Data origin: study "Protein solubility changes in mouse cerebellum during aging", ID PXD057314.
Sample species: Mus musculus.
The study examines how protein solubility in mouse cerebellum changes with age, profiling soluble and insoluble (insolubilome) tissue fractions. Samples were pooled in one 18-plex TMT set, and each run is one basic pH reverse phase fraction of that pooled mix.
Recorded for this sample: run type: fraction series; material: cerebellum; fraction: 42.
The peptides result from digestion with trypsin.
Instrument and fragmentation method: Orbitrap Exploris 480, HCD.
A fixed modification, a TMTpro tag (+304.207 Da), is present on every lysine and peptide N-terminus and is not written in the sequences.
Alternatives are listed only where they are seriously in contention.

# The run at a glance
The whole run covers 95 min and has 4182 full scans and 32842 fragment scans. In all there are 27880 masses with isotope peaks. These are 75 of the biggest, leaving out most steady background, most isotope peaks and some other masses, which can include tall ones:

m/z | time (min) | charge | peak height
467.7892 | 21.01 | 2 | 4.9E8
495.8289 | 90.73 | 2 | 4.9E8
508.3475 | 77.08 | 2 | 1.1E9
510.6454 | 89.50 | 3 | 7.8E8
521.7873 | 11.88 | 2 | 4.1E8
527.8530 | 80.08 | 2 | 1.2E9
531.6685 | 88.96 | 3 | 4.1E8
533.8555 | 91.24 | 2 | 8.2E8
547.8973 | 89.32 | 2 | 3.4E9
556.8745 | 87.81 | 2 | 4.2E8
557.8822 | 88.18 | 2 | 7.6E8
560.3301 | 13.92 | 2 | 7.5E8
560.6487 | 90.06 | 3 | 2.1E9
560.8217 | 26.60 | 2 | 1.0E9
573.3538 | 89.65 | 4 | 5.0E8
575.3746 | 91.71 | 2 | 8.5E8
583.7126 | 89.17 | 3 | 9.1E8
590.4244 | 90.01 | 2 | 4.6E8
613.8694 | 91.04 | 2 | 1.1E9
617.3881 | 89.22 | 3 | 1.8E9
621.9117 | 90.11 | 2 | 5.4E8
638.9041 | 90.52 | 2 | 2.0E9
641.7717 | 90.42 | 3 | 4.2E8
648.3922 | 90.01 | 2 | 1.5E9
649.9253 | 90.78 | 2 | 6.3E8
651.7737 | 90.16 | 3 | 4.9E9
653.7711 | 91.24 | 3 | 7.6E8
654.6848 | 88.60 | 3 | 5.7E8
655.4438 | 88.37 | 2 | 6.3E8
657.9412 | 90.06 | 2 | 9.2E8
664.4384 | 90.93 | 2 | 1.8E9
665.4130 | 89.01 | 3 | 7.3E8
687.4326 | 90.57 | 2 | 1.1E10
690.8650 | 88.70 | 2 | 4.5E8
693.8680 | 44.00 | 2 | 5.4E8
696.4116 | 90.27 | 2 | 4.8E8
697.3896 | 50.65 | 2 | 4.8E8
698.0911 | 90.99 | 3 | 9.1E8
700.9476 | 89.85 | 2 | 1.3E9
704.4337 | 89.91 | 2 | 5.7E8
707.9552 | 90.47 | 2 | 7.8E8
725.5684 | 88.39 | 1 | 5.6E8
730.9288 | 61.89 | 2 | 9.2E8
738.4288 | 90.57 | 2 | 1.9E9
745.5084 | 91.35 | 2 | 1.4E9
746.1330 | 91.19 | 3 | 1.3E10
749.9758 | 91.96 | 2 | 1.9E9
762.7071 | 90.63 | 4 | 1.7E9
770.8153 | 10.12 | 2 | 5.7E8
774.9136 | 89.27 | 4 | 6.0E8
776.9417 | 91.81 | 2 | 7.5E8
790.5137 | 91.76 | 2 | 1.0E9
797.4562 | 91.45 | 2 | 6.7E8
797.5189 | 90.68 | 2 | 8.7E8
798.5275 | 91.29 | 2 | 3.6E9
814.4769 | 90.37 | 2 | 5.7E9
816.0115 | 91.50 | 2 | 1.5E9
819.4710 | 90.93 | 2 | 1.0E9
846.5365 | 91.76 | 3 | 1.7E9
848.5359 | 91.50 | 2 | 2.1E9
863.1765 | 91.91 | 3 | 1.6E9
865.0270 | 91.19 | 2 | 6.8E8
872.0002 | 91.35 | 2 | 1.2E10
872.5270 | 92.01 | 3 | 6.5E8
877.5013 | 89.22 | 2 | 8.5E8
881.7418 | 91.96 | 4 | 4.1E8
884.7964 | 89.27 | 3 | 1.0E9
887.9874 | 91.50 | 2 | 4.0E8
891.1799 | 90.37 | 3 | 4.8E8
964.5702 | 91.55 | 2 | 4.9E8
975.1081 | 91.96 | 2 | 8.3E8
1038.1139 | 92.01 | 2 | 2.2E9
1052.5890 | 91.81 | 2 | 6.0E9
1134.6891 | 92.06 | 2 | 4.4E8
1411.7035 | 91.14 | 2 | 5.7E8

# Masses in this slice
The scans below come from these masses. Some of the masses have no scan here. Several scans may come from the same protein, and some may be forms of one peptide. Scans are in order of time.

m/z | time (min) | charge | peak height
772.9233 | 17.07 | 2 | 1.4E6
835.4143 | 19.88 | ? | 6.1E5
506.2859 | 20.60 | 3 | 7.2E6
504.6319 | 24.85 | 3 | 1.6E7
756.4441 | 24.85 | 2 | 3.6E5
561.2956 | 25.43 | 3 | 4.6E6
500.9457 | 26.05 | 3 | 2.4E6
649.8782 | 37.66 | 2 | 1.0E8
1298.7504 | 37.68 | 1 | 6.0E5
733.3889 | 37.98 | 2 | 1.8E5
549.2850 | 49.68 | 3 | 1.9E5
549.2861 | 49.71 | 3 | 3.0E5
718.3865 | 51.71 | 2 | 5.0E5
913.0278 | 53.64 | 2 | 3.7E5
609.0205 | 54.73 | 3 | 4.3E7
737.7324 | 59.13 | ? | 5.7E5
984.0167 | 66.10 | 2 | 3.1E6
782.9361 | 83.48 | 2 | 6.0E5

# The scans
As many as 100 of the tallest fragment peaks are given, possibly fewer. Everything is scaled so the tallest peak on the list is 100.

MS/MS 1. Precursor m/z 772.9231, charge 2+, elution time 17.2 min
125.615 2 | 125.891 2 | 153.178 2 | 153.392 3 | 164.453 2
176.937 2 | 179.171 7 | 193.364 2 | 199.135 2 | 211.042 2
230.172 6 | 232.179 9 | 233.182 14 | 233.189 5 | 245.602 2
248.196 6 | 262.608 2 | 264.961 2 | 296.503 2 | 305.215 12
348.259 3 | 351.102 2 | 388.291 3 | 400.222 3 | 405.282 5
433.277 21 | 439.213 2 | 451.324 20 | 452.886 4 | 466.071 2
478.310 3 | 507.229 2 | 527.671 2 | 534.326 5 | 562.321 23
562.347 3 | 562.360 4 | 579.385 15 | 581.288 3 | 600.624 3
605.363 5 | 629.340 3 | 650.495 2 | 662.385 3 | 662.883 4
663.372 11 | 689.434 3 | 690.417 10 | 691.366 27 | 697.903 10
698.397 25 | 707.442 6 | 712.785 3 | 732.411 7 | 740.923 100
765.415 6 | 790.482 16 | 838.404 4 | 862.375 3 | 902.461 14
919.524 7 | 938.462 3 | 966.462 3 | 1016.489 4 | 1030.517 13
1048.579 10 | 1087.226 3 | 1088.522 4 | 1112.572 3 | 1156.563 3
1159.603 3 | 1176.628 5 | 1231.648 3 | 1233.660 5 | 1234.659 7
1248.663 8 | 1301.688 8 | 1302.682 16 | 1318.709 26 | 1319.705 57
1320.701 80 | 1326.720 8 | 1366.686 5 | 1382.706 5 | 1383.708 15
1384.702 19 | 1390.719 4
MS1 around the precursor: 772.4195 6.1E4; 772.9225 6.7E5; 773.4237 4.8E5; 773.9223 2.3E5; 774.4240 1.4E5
Best hit: QEEM(+15.99)QQK (0.99)
Protein: Rho guanine nucleotide exchange factor 33 (Arhgef33, Q8BW86)
Fragment assignments:
| m/z | ion |
|---|---|
| 305.215 | whole tag |
| 405.282 | a(1) |
| 433.277 | b(1) |
| 451.324 | y(1) |
| 534.326 | a(2) |
| 562.321 | b(2) |
| 562.360 | y(2)-17 |
| 579.385 | y(2) |
| 663.372 | a(3) |
| 689.434 | y(3)-18 |
| 690.417 | y(3)-17 |
| 691.366 | b(3) |
| 707.442 | y(3) |
| 740.923 | prec-64^2 |
| 790.482 | y(4)-64 |
| 838.404 | b(4) |
| 902.461 | b(5)-64 |
| 919.524 | y(5)-64 |
| 938.462 | a(5) |
| 966.462 | b(5) |
| 1030.517 | b(6)-64 |
| 1112.572 | y(6) |

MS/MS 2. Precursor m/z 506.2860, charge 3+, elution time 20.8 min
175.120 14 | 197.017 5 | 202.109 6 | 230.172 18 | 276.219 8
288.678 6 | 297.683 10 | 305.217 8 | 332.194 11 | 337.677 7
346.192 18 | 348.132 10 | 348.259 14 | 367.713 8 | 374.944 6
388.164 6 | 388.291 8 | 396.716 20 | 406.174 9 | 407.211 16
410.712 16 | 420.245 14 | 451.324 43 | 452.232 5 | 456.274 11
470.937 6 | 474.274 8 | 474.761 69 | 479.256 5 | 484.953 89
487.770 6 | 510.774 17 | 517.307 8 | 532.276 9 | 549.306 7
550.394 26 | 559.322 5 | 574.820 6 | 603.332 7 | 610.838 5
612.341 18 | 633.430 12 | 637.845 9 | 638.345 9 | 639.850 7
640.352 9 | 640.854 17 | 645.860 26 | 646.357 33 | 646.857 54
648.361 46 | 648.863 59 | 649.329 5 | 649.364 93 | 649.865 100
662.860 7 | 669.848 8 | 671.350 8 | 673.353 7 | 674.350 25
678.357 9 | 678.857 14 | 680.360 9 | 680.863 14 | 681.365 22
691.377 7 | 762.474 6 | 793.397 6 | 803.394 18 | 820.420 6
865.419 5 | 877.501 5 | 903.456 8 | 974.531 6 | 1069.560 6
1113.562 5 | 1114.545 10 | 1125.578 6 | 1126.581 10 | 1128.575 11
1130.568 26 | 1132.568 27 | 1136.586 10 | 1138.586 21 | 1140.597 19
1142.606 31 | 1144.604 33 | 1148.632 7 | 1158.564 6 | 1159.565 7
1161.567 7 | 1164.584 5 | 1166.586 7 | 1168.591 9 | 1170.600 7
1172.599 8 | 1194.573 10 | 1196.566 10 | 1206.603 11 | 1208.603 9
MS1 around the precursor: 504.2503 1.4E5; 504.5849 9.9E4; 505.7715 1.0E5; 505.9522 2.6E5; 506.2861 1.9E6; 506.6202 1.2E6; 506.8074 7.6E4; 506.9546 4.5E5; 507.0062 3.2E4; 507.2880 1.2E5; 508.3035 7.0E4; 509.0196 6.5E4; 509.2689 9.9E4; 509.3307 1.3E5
Best hit: DRDEM(+15.99)VK (0.90)
Protein: Plasma membrane calcium-transporting ATPase 2 (Atp2b2, Q9R0K7)
Fragment assignments:
| m/z | ion |
|---|---|
| 288.678 | b(2)^2 |
| 305.217 | whole tag |
| 337.677 | b(3)-17^2 |
| 346.192 | b(3)^2 |
| 410.712 | b(4)^2 |
| 420.245 | b(1) |
| 451.324 | y(1) |
| 484.953 | prec-64^3 |
| 517.307 | y(6)-64^2 |
| 549.306 | y(6)^2 |
| 550.394 | y(2) |
| 559.322 | b(2)-17 |
| 633.430 | y(3)-64 |
| 674.350 | b(3)-17 |
| 691.377 | b(3) |
| 762.474 | y(4)-64 |
| 803.394 | b(4)-17 |
| 820.420 | b(4) |
| 877.501 | y(5)-64 |
| 903.456 | b(5)-64 |

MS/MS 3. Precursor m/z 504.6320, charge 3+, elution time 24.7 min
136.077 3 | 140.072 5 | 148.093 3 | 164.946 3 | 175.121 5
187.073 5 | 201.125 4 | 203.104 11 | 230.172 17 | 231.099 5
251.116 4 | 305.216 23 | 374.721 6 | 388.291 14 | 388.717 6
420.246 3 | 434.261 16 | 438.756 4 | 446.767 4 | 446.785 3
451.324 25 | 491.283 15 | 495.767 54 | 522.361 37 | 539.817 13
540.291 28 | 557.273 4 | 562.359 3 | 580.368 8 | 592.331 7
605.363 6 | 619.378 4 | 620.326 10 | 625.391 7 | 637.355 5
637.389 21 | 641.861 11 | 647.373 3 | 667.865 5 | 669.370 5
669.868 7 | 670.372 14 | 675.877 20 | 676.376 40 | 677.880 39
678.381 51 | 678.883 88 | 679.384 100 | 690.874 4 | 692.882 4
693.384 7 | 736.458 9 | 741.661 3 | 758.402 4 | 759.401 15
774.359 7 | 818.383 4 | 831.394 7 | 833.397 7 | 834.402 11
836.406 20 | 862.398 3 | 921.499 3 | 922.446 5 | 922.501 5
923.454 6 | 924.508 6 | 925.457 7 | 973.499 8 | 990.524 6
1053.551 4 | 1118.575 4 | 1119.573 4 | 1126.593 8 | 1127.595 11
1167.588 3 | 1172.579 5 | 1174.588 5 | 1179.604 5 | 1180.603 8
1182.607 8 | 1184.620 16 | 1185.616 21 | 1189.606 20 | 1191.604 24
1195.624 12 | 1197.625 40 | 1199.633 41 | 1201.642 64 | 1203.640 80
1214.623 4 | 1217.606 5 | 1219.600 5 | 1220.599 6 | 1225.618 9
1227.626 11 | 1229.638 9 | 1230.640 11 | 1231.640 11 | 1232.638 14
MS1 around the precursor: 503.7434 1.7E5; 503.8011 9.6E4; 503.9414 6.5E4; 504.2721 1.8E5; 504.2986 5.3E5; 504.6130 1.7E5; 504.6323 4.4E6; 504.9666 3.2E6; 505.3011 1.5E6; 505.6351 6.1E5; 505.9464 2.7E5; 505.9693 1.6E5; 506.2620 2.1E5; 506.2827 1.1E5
Best hit: EGERVDAK (0.99)
Protein: Cytoplasmic FMR1-interacting protein 1 (Cyfip1, Q7TMB8)
Fragment assignments:
| m/z | ion |
|---|---|
| 305.216 | whole tag |
| 388.717 | b(4)^2 |
| 434.261 | b(1) |
| 446.785 | y(5)^2 |
| 451.324 | y(1) |
| 491.283 | b(2) |
| 495.767 | b(6)^2 |
| 522.361 | y(2) |
| 539.817 | y(7)^2 |
| 592.331 | a(3) |
| 619.378 | y(3)-18 |
| 620.326 | b(3) |
| 637.389 | y(3) |
| 736.458 | y(4) |
| 759.401 | b(4)-17 |
| 973.499 | b(6)-17 |
| 990.524 | b(6) |

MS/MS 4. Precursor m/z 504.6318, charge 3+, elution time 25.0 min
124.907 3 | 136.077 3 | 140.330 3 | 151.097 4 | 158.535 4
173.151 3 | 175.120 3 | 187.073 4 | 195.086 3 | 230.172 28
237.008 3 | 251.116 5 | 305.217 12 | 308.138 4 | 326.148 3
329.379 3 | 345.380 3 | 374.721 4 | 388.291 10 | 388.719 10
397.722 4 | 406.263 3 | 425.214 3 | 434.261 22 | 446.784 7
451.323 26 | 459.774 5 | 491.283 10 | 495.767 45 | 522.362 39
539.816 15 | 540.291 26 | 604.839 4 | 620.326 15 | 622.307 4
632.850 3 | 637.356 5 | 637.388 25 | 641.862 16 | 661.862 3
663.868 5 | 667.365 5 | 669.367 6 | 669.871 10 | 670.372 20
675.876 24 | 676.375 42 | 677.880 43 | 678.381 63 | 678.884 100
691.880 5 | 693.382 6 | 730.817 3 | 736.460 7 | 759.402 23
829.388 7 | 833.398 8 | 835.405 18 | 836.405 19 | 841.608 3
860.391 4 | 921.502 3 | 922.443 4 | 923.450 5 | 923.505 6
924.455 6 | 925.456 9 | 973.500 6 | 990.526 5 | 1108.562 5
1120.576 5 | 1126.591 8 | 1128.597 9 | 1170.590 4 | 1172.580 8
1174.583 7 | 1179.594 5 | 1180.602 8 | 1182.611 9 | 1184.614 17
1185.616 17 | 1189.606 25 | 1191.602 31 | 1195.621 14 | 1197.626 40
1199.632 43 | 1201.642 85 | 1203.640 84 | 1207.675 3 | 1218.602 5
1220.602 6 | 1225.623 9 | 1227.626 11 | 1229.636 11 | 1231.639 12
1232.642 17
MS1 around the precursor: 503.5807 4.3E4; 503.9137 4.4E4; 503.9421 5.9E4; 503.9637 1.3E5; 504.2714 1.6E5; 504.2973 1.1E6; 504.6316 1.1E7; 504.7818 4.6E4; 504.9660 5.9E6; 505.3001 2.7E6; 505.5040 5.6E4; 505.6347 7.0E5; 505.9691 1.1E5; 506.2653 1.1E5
Same precursor as scan 3 and at about the same time. Shared peaks include scan 3's b(6), b(6)^2, y(1), y(2), y(3), y(4), y(5)^2 and y(7)^2.
Best hit: EGERVDAK (0.99)
Protein: Cytoplasmic FMR1-interacting protein 1 (Cyfip1, Q7TMB8)
Fragment assignments:
| m/z | ion |
|---|---|
| 305.217 | whole tag |
| 388.719 | b(4)^2 |
| 406.263 | a(1) |
| 434.261 | b(1) |
| 446.784 | y(5)^2 |
| 451.323 | y(1) |
| 491.283 | b(2) |
| 495.767 | b(6)^2 |
| 522.362 | y(2) |
| 539.816 | y(7)^2 |
| 620.326 | b(3) |
| 637.388 | y(3) |
| 736.460 | y(4) |
| 759.402 | b(4)-17 |
| 973.500 | b(6)-17 |
| 990.526 | b(6) |

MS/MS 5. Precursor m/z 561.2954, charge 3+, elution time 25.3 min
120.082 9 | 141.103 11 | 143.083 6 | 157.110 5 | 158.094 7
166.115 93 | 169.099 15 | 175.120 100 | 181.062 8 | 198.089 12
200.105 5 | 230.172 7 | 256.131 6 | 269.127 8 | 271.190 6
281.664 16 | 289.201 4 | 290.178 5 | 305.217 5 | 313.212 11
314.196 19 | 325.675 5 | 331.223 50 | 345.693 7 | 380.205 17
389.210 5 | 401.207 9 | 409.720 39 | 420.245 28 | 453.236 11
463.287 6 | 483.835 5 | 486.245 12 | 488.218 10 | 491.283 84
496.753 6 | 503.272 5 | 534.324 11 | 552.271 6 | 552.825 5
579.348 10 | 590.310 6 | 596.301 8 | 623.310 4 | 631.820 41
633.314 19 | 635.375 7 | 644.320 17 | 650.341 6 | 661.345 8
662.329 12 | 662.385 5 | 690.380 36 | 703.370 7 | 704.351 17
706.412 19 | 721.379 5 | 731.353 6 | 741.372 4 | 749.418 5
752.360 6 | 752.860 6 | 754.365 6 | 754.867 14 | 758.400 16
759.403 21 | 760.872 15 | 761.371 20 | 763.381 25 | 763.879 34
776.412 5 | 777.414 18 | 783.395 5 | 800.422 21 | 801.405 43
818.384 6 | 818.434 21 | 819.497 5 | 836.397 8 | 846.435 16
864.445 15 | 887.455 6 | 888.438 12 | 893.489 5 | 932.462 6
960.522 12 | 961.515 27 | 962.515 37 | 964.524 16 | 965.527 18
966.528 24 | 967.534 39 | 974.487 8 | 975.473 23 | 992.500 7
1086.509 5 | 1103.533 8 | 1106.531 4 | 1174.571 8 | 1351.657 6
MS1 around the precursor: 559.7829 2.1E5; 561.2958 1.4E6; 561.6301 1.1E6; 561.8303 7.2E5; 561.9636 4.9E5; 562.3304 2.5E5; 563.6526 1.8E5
Best hit: DAAQSSPAFGDRR (0.99)
Protein: Delta-aminolevulinic acid dehydratase (Alad, P10518)
Fragment assignments:
| m/z | ion |
|---|---|
| 120.082 | imm. F |
| 141.103 | int PA-28 |
| 143.083 | int AA |
| 157.110 | y(1)-18 |
| 158.094 | y(1)-17 |
| 166.115 | y(2)^2 |
| 169.099 | int PA |
| 175.120 | y(1) |
| 200.105 | int AQ |
| 256.131 | int SPA |
| 305.217 | whole tag |
| 313.212 | y(2)-18 |
| 314.196 | y(2)-17 |
| 325.675 | y(5)^2 |
| 331.223 | y(2) |
| 401.207 | y(7)-17^2 |
| 409.720 | y(7)^2 |
| 420.245 | b(1) |
| 453.236 | y(8)^2 |
| 463.287 | a(2) |
| 486.245 | y(4)-17 |
| 488.218 | int PAFGD |
| 491.283 | b(2) |
| 496.753 | y(9)^2 |
| 503.272 | y(4) |
| 534.324 | a(3) |
| 552.271 | y(10)-17^2 |
| 596.301 | y(11)^2 |
| 623.310 | y(12)-17^2 |
| 631.820 | y(12)^2 |
| 633.314 | y(5)-17 |
| 644.320 | int PAFGDR |
| 650.341 | y(5) |
| 662.385 | a(4) |
| 690.380 | b(4) |
| 703.370 | y(6)-18 |
| 704.351 | y(6)-17 |
| 721.379 | y(6) |
| 749.418 | a(5) |
| 759.403 | b(5)-18 |
| 777.414 | b(5) |
| 800.422 | y(7)-18 |
| 801.405 | y(7)-17 |
| 818.434 | y(7) |
| 846.435 | b(6)-18 |
| 864.445 | b(6) |
| 887.455 | y(8)-18 |
| 888.438 | y(8)-17 |
| 974.487 | y(9)-18 |
| 975.473 | y(9)-17 |
| 992.500 | y(9) |
| 1103.533 | y(10)-17 |
| 1174.571 | y(11)-17 |
| 1351.657 | b(11) |

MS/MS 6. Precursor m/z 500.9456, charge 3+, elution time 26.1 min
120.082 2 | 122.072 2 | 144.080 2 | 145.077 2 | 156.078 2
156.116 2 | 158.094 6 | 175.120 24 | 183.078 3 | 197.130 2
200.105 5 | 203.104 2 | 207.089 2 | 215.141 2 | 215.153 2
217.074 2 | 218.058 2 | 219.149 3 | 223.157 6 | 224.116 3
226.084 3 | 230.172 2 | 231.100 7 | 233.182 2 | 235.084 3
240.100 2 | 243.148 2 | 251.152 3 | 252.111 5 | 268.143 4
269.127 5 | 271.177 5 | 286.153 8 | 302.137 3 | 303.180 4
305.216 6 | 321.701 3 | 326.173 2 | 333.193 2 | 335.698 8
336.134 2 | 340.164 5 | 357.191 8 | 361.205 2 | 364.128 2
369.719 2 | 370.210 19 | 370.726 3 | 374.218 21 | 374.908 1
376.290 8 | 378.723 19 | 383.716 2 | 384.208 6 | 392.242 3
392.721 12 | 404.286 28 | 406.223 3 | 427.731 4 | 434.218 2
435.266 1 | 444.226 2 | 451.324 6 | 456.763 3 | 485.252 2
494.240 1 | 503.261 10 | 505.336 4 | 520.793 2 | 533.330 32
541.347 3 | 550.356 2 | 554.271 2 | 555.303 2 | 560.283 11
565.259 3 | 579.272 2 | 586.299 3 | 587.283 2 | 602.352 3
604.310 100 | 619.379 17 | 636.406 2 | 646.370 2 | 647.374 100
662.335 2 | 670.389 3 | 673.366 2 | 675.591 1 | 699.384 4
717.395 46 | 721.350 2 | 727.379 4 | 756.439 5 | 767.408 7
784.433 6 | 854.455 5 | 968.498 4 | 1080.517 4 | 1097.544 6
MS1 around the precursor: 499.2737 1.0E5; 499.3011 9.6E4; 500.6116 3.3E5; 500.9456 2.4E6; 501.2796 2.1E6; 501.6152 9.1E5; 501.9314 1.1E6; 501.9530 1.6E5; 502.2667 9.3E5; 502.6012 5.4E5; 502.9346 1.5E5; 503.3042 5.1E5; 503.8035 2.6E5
Best hit: VENHITEAQR (0.99)
Protein: ATP-binding cassette subfamily G member 4 (Abcg4, Q91WA9)
Fragment assignments:
| m/z | ion |
|---|---|
| 158.094 | y(1)-17 |
| 175.120 | y(1) |
| 197.130 | int IT-18 |
| 200.105 | int AQ |
| 203.104 | int TE-28 |
| 215.141 | int IT |
| 223.157 | int HI-28 |
| 224.116 | int NH-28 |
| 231.100 | int TE |
| 251.152 | int HI |
| 252.111 | int NH |
| 286.153 | y(2)-17 |
| 302.137 | int TEA |
| 303.180 | y(2) |
| 305.216 | whole tag |
| 357.191 | y(3)-17 |
| 374.218 | y(3) |
| 376.290 | a(1) |
| 383.716 | b(4)-18^2 |
| 384.208 | b(4)-17^2 |
| 392.721 | b(4)^2 |
| 404.286 | b(1) |
| 427.731 | y(7)^2 |
| 485.252 | y(4)-18 |
| 494.240 | int ENHI |
| 503.261 | y(4) |
| 505.336 | a(2) |
| 533.330 | b(2) |
| 555.303 | b(7)-18^2 |
| 586.299 | y(5)-18 |
| 587.283 | y(5)-17 |
| 604.310 | y(5) |
| 619.379 | a(3) |
| 647.374 | b(3) |
| 699.384 | y(6)-18 |
| 717.395 | y(6) |
| 756.439 | a(4) |
| 767.408 | b(4)-17 |
| 784.433 | b(4) |
| 854.455 | y(7) |
| 968.498 | y(8) |
| 1080.517 | y(9)-17 |
| 1097.544 | y(9) |

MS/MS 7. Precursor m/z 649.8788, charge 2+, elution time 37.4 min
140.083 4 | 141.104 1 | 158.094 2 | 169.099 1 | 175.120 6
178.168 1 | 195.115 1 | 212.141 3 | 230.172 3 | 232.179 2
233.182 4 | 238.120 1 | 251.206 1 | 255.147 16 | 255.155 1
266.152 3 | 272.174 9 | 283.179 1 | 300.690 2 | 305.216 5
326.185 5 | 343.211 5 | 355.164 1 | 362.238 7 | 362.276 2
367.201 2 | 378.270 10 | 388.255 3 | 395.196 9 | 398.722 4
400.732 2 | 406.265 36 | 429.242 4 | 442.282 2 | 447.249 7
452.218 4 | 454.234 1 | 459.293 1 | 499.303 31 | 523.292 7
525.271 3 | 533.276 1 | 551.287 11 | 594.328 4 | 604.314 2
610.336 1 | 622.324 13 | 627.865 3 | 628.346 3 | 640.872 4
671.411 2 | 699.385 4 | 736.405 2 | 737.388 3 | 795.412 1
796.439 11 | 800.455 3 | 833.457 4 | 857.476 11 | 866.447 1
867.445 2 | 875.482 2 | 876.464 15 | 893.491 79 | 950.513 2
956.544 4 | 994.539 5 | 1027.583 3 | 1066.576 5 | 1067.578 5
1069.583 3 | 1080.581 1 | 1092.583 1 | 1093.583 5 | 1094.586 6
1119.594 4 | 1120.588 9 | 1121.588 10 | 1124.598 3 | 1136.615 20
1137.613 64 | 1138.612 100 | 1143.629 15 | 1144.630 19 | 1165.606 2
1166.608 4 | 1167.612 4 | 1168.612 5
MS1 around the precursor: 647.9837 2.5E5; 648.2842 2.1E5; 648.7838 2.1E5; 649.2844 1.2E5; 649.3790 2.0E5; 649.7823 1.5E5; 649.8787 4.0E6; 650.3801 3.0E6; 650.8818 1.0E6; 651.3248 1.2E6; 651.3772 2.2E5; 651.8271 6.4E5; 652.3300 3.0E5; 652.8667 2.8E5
Best hit: TPPAEGVAPR (0.99)
Protein: Rho guanine nucleotide exchange factor 33 (Arhgef33, Q8BW86)
Fragment assignments:
| m/z | ion |
|---|---|
| 158.094 | y(1)-17 |
| 175.120 | y(1) |
| 255.147 | y(2)-17 |
| 266.152 | int PPA |
| 272.174 | y(2) |
| 305.216 | whole tag |
| 326.185 | y(3)-17 |
| 343.211 | y(3) |
| 355.164 | int PAEG |
| 378.270 | a(1) |
| 395.196 | int PPAE |
| 398.722 | y(8)^2 |
| 406.265 | b(1) |
| 442.282 | y(4) |
| 447.249 | y(9)^2 |
| 452.218 | int PPAEG |
| 454.234 | int PAEGV |
| 499.303 | y(5) |
| 525.271 | int PAEGVA |
| 551.287 | int PPAEGV |
| 610.336 | y(6)-18 |
| 628.346 | y(6) |
| 640.872 | prec-18^2 |
| 671.411 | b(4) |
| 699.385 | y(7) |
| 796.439 | y(8) |
| 800.455 | b(5) |
| 857.476 | b(6) |
| 875.482 | y(9)-18 |
| 876.464 | y(9)-17 |
| 893.491 | y(9) |
| 956.544 | b(7) |
| 1027.583 | b(8) |

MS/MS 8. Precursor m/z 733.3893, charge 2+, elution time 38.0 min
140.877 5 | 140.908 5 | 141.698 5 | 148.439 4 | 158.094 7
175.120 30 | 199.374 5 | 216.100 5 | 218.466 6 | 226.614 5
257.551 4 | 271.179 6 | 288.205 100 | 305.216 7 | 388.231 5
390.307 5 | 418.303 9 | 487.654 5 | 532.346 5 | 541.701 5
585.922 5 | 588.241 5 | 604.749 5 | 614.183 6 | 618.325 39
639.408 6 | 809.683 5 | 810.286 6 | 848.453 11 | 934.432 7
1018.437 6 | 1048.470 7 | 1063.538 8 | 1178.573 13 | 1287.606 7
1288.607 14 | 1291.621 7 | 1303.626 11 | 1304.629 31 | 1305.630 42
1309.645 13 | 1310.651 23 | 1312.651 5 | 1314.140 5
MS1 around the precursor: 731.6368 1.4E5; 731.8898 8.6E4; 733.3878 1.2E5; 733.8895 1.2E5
Best hit: LNNSDSQDIR (0.99)
Protein: TRAF-type zinc finger domain-containing protein 1 (Trafd1, Q3UDK1)
Fragment assignments:
| m/z | ion |
|---|---|
| 158.094 | y(1)-17 |
| 175.120 | y(1) |
| 216.100 | int SQ |
| 271.179 | y(2)-17 |
| 288.205 | y(2) |
| 305.216 | whole tag |
| 390.307 | a(1) |
| 418.303 | b(1) |
| 532.346 | b(2) |
| 618.325 | y(5) |
| 848.453 | b(5) |
| 934.432 | y(8) |
| 1048.470 | y(9) |
| 1063.538 | b(7) |
| 1178.573 | b(8) |

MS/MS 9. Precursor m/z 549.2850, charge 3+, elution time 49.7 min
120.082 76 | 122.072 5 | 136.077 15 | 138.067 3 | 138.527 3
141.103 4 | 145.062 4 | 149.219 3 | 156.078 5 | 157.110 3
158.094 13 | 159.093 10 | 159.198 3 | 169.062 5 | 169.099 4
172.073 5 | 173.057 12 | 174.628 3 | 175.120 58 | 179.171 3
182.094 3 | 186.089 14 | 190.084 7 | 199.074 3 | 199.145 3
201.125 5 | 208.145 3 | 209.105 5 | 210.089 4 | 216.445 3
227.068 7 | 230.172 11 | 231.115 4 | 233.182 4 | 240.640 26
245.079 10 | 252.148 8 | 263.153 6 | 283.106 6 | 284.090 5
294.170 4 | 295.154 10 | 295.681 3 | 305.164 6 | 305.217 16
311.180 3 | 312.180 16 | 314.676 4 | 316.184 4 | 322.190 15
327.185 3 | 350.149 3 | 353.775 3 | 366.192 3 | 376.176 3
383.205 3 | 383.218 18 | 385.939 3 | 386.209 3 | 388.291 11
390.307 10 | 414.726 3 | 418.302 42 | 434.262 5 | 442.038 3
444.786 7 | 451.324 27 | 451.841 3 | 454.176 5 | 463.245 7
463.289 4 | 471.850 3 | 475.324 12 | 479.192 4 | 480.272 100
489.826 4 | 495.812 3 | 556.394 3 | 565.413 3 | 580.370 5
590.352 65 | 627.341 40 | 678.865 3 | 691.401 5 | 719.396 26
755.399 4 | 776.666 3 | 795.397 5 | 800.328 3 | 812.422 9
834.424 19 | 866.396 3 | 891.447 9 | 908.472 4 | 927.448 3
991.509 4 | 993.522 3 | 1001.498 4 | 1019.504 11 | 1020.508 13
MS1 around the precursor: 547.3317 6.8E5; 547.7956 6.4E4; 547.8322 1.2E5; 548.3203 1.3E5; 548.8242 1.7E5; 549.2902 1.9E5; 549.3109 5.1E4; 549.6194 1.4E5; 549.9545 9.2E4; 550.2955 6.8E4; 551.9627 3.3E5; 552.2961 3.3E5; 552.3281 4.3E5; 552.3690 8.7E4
Best hit: IGDEDGQFPAHR (0.99)
Protein: Leucine-rich repeat serine/threonine-protein kinase 2 (Lrrk2, Q5S006)
Fragment assignments:
| m/z | ion |
|---|---|
| 120.082 | imm. F |
| 141.103 | int PA-28 |
| 145.062 | int GD-28 |
| 157.110 | y(1)-18 |
| 158.094 | y(1)-17 |
| 169.099 | int PA |
| 173.057 | int GD |
| 175.120 | y(1) |
| 186.089 | int GQ |
| 209.105 | int AH |
| 227.068 | int DE-18 |
| 240.640 | y(4)^2 |
| 245.079 | int DE |
| 294.170 | y(2)-18 |
| 295.154 | y(2)-17 |
| 305.217 | whole tag |
| 312.180 | y(2) |
| 366.192 | y(3)-17 |
| 383.218 | y(3) |
| 390.307 | a(1) |
| 418.302 | b(1) |
| 463.245 | y(4)-17 |
| 475.324 | b(2) |
| 480.272 | y(4) |
| 590.352 | b(3) |
| 627.341 | y(5) |
| 691.401 | a(4) |
| 719.396 | b(4) |
| 755.399 | y(6) |
| 795.397 | y(7)-17 |
| 812.422 | y(7) |
| 834.424 | b(5) |
| 891.447 | b(6) |
| 927.448 | y(8) |
| 991.509 | a(7) |
| 1001.498 | b(7)-18 |
| 1019.504 | b(7) |
| 1020.508 | b(7) M+1 |

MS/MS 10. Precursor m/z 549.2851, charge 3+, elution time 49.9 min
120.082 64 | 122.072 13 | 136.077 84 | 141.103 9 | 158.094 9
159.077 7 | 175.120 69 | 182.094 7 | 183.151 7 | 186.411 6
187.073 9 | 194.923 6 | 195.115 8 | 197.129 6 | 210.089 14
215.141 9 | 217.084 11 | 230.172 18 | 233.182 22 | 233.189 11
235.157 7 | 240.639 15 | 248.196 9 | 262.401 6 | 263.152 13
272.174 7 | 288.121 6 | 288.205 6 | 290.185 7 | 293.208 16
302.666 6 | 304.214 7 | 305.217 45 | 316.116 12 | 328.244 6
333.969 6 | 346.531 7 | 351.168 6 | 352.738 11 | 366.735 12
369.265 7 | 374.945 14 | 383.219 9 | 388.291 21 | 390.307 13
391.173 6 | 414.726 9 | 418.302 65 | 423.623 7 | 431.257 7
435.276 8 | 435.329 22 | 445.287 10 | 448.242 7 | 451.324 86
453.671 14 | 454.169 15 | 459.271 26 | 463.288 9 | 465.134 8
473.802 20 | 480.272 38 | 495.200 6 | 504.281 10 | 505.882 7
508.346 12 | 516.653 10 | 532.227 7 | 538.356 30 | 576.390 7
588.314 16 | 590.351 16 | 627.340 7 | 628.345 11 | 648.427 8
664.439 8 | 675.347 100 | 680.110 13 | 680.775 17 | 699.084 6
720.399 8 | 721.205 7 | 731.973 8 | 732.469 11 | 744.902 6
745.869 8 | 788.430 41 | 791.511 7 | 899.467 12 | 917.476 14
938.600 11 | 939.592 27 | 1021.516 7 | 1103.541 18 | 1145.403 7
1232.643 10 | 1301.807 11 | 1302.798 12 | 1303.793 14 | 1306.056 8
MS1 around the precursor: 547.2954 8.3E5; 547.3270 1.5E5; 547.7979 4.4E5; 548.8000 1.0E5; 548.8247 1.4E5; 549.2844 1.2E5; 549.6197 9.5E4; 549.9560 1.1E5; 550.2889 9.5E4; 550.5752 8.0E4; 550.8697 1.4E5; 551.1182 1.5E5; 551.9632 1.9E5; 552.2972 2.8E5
The same precursor as scan 9 and at about the same time. Recurring here: that scan's b(1), b(3), y(1), y(3), y(4), y(4)^2 and y(5).
Best hit: IGDEDGQFPAHR (0.98)
Protein: Leucine-rich repeat serine/threonine-protein kinase 2 (Lrrk2, Q5S006)
Fragment assignments:
| m/z | ion |
|---|---|
| 120.082 | imm. F |
| 158.094 | y(1)-17 |
| 175.120 | y(1) |
| 240.639 | y(4)^2 |
| 305.217 | whole tag |
| 383.219 | y(3) |
| 390.307 | a(1) |
| 418.302 | b(1) |
| 480.272 | y(4) |
| 590.351 | b(3) |
| 627.340 | y(5) |

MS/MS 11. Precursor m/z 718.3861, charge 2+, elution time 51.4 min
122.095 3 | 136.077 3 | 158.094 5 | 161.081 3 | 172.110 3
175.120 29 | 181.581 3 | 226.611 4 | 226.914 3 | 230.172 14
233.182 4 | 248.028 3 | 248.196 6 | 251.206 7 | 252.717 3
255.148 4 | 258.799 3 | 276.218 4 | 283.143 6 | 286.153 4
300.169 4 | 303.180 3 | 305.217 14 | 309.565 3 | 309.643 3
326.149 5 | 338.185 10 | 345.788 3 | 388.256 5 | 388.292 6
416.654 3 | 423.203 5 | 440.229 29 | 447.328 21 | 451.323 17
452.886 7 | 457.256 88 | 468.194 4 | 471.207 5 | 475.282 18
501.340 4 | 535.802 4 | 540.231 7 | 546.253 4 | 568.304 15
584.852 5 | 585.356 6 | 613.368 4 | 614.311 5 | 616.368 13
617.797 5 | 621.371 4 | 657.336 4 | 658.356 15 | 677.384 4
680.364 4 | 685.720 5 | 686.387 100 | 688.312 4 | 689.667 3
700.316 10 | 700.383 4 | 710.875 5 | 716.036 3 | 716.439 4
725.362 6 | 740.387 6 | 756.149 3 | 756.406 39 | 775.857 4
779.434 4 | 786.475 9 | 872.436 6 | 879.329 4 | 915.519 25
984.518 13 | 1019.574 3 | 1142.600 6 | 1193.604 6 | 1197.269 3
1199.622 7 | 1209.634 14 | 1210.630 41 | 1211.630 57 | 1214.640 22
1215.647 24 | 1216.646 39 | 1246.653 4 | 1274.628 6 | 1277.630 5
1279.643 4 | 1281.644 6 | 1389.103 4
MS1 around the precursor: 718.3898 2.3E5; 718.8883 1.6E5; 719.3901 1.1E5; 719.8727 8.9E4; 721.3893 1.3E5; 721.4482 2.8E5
Best hit: M(+15.99)IDVAEPGQR (0.99)
Protein: Pumilio homolog 1 (Pum1, Q80U78)
Fragment assignments:
| m/z | ion |
|---|---|
| 158.094 | y(1)-17 |
| 175.120 | y(1) |
| 283.143 | int PGQ |
| 286.153 | y(2)-17 |
| 303.180 | y(2) |
| 305.217 | whole tag |
| 440.229 | y(4)-17 |
| 457.256 | y(4) |
| 501.340 | b(2)-64 |
| 616.368 | b(3)-64 |
| 657.336 | y(6) |
| 680.364 | b(3) |
| 686.387 | prec-64^2 |
| 756.406 | y(7) |
| 779.434 | b(4) |
| 786.475 | b(5)-64 |
| 915.519 | b(6)-64 |
| 984.518 | y(9) |

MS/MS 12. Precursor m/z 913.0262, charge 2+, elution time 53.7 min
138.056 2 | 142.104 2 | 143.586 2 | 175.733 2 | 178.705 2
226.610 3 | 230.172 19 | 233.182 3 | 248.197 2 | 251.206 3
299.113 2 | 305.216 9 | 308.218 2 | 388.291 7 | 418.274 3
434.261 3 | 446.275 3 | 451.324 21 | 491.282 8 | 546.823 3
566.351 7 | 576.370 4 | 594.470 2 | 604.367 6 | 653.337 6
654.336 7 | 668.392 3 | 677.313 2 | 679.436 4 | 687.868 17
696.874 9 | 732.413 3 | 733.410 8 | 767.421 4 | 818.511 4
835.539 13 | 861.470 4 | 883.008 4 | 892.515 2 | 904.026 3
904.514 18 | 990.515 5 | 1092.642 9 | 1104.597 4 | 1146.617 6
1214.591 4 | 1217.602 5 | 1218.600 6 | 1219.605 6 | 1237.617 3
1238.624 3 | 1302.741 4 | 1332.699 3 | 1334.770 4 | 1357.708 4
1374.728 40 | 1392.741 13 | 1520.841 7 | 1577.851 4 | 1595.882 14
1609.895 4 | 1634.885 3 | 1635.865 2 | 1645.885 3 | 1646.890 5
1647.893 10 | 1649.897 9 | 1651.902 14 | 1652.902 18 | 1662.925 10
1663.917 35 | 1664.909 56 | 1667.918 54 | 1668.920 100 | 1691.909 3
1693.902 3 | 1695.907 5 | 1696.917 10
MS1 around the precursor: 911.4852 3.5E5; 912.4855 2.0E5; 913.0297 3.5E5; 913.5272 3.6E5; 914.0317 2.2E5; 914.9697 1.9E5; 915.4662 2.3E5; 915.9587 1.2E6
Best hit: GEIEQERIDK (0.50) / GEIEQERLDK (0.50)
Protein: Plasma membrane calcium-transporting ATPase 2 (Atp2b2, Q9R0K7) (or a close relative)
Fragment assignments, assuming the first:
| m/z | ion |
|---|---|
| 305.216 | whole tag |
| 451.324 | y(1) |
| 491.282 | b(2) |
| 546.823 | y(6)^2 |
| 566.351 | y(2) |
| 576.370 | a(3) |
| 604.367 | b(3) |
| 679.436 | y(3) |
| 687.868 | b(9)^2 |
| 732.413 | y(9)^2 |
| 733.410 | b(4) |
| 818.511 | y(4)-17 |
| 835.539 | y(4) |
| 861.470 | b(5) |
| 904.026 | prec-18^2 |
| 904.514 | prec-17^2 |
| 990.515 | b(6) |
| 1092.642 | y(6) |
| 1146.617 | b(7) |
| 1334.770 | y(8) |
| 1357.708 | b(9)-17 |
| 1374.728 | b(9) |

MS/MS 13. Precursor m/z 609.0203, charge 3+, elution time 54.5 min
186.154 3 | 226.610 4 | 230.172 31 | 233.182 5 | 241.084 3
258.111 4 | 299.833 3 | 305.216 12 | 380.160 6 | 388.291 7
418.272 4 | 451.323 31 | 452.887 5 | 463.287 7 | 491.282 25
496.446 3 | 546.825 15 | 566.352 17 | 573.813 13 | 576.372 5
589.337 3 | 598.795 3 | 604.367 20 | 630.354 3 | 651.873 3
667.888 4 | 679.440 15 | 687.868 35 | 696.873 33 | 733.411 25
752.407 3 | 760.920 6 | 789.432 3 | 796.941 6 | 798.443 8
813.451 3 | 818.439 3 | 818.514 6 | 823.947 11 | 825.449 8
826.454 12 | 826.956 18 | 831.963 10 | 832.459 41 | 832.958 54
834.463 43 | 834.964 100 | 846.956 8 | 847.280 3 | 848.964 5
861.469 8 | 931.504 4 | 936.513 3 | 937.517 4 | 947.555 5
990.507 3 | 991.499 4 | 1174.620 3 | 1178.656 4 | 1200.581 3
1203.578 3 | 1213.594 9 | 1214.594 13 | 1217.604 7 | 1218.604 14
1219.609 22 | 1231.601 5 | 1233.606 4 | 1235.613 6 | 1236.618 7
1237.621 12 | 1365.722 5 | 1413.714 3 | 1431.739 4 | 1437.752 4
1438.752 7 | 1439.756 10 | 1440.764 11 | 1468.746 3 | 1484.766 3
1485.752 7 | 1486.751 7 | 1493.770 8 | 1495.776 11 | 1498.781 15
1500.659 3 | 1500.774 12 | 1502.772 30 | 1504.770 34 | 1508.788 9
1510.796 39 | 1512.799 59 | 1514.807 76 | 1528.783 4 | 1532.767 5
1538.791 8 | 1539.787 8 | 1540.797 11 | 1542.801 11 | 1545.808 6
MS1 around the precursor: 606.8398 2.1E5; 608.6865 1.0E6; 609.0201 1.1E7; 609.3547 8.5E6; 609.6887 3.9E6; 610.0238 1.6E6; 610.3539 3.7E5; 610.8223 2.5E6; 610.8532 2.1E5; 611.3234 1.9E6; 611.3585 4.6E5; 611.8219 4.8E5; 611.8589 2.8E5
Best hit: GEIEQERIDK (0.50) / GEIEQERLDK (0.50)
Protein: Plasma membrane calcium-transporting ATPase 2 (Atp2b2, Q9R0K7) (or a close relative)
Fragment assignments, assuming the first:
| m/z | ion |
|---|---|
| 305.216 | whole tag |
| 418.272 | y(4)^2 |
| 451.323 | y(1) |
| 463.287 | a(2) |
| 491.282 | b(2) |
| 546.825 | y(6)^2 |
| 566.352 | y(2) |
| 573.813 | b(7)^2 |
| 576.372 | a(3) |
| 604.367 | b(3) |
| 630.354 | b(8)^2 |
| 667.888 | y(8)^2 |
| 679.440 | y(3) |
| 687.868 | b(9)^2 |
| 733.411 | b(4) |
| 818.514 | y(4)-17 |
| 861.469 | b(5) |
| 947.555 | y(5)-17 |
| 990.507 | b(6) |

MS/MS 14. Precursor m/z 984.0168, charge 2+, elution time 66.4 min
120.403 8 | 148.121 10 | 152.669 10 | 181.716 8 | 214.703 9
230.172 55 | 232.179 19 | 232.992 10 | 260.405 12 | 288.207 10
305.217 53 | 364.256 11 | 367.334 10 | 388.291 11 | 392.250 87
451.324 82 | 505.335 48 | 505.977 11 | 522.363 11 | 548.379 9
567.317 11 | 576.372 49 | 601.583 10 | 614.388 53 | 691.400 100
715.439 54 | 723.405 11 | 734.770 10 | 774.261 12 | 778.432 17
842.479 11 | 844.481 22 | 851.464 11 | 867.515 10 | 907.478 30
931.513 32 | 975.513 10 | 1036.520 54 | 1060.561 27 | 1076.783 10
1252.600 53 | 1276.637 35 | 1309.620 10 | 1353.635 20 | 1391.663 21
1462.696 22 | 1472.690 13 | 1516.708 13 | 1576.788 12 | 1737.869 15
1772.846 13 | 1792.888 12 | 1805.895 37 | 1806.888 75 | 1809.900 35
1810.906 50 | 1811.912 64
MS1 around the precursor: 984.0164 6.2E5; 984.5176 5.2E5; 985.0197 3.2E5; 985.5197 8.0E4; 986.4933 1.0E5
Best hit: SIADSEESETYK (0.99)
Protein: Replication termination factor 2 (Rtf2, Q99K95)
Fragment assignments:
| m/z | ion |
|---|---|
| 305.217 | whole tag |
| 364.256 | a(1) |
| 392.250 | b(1) |
| 451.324 | y(1) |
| 505.335 | b(2) |
| 548.379 | a(3) |
| 576.372 | b(3) |
| 614.388 | y(2) |
| 691.400 | b(4) |
| 715.439 | y(3) |
| 778.432 | b(5) |
| 844.481 | y(4) |
| 907.478 | b(6) |
| 931.513 | y(5) |
| 1036.520 | b(7) |
| 1060.561 | y(6) |
| 1252.600 | b(9) |
| 1276.637 | y(8) |
| 1353.635 | b(10) |
| 1391.663 | y(9) |
| 1462.696 | y(10) |
| 1516.708 | b(11) |

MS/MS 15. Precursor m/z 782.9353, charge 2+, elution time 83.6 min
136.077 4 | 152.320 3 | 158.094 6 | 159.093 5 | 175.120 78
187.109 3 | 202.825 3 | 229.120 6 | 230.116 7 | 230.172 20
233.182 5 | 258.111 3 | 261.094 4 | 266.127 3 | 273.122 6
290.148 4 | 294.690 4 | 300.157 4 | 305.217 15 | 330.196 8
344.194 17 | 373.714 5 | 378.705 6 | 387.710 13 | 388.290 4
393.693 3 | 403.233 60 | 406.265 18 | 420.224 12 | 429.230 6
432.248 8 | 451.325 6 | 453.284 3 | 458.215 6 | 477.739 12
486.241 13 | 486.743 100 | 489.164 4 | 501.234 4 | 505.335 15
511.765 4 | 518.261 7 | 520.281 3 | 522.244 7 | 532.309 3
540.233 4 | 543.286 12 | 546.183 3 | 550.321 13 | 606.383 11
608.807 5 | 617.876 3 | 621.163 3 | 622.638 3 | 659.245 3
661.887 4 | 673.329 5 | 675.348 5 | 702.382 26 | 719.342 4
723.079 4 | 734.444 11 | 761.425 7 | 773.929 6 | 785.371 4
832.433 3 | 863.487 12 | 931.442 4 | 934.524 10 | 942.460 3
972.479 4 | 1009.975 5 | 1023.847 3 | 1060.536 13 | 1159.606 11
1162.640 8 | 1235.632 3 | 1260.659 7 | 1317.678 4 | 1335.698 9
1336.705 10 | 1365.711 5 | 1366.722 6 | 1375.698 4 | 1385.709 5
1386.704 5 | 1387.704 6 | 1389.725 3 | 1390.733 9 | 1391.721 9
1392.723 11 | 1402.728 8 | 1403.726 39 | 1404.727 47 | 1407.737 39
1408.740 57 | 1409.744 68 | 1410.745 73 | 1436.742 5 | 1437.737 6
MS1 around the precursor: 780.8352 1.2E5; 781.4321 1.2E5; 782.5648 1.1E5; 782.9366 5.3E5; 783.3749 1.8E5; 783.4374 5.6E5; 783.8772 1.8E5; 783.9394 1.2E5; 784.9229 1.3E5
Best hit: TVTQEALDLDR (0.99)
Protein: Serine/threonine-protein kinase 11-interacting protein (Stk11ip, Q3TAA7)
Fragment assignments:
| m/z | ion |
|---|---|
| 158.094 | y(1)-17 |
| 175.120 | y(1) |
| 273.122 | y(2)-17 |
| 290.148 | y(2) |
| 300.157 | int ALD |
| 305.217 | whole tag |
| 403.233 | y(3) |
| 406.265 | b(1) |
| 501.234 | y(4)-17 |
| 505.335 | b(2) |
| 518.261 | y(4) |
| 606.383 | b(3) |
| 702.382 | y(6) |
| 734.444 | b(4) |
| 773.929 | prec-18^2 |
| 863.487 | b(5) |
| 934.524 | b(6) |
| 942.460 | y(8)-17 |
| 1060.536 | y(9) |
| 1159.606 | y(10) |
| 1162.640 | b(8) |

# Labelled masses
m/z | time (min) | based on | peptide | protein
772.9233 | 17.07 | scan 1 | QEEM(+15.99)QQK | Arhgef33
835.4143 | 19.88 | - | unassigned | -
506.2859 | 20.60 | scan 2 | DRDEM(+15.99)VK | Atp2b2
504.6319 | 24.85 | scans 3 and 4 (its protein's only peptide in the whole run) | EGERVDAK | Cyfip1 (rests on one peptide)
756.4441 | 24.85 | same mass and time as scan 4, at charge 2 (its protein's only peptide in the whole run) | EGERVDAK | Cyfip1 (rests on one peptide)
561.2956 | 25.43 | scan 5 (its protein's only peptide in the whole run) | DAAQSSPAFGDRR | Alad (rests on one peptide)
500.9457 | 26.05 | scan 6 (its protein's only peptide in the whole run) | VENHITEAQR | Abcg4 (rests on one peptide)
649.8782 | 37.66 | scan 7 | TPPAEGVAPR | Arhgef33
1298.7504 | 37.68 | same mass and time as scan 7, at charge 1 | TPPAEGVAPR | Arhgef33
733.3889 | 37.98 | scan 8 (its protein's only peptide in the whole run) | LNNSDSQDIR | Trafd1 (rests on one peptide)
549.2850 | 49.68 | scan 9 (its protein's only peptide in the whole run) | IGDEDGQFPAHR | Lrrk2 (rests on one peptide)
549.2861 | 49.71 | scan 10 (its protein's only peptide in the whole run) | IGDEDGQFPAHR | Lrrk2 (rests on one peptide)
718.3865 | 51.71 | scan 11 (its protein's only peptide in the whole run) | M(+15.99)IDVAEPGQR | Pum1 (rests on one peptide)
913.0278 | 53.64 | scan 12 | GEIEQERIDK (I or L uncertain) | Atp2b2 (or a close relative)
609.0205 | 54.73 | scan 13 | GEIEQERIDK (I or L uncertain) | Atp2b2 (or a close relative)
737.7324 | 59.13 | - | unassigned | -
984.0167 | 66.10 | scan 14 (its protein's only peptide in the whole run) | SIADSEESETYK | Rtf2 (rests on one peptide)
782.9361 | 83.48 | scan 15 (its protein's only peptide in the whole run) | TVTQEALDLDR | Stk11ip (rests on one peptide)

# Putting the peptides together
- Scans 1 and 7: 2 peptides of Rho guanine nucleotide exchange factor 33 (Arhgef33, Q8BW86). These scans cover residues 97-103 and 724-733 of its 850 residues.
- Scans 2, 12 and 13: 2 peptides of Plasma membrane calcium-transporting ATPase 2 (Atp2b2, Q9R0K7). These scans cover residues 607-613 and 726-735 of its 1198 residues. 1 of the peptides could also come from a close relative.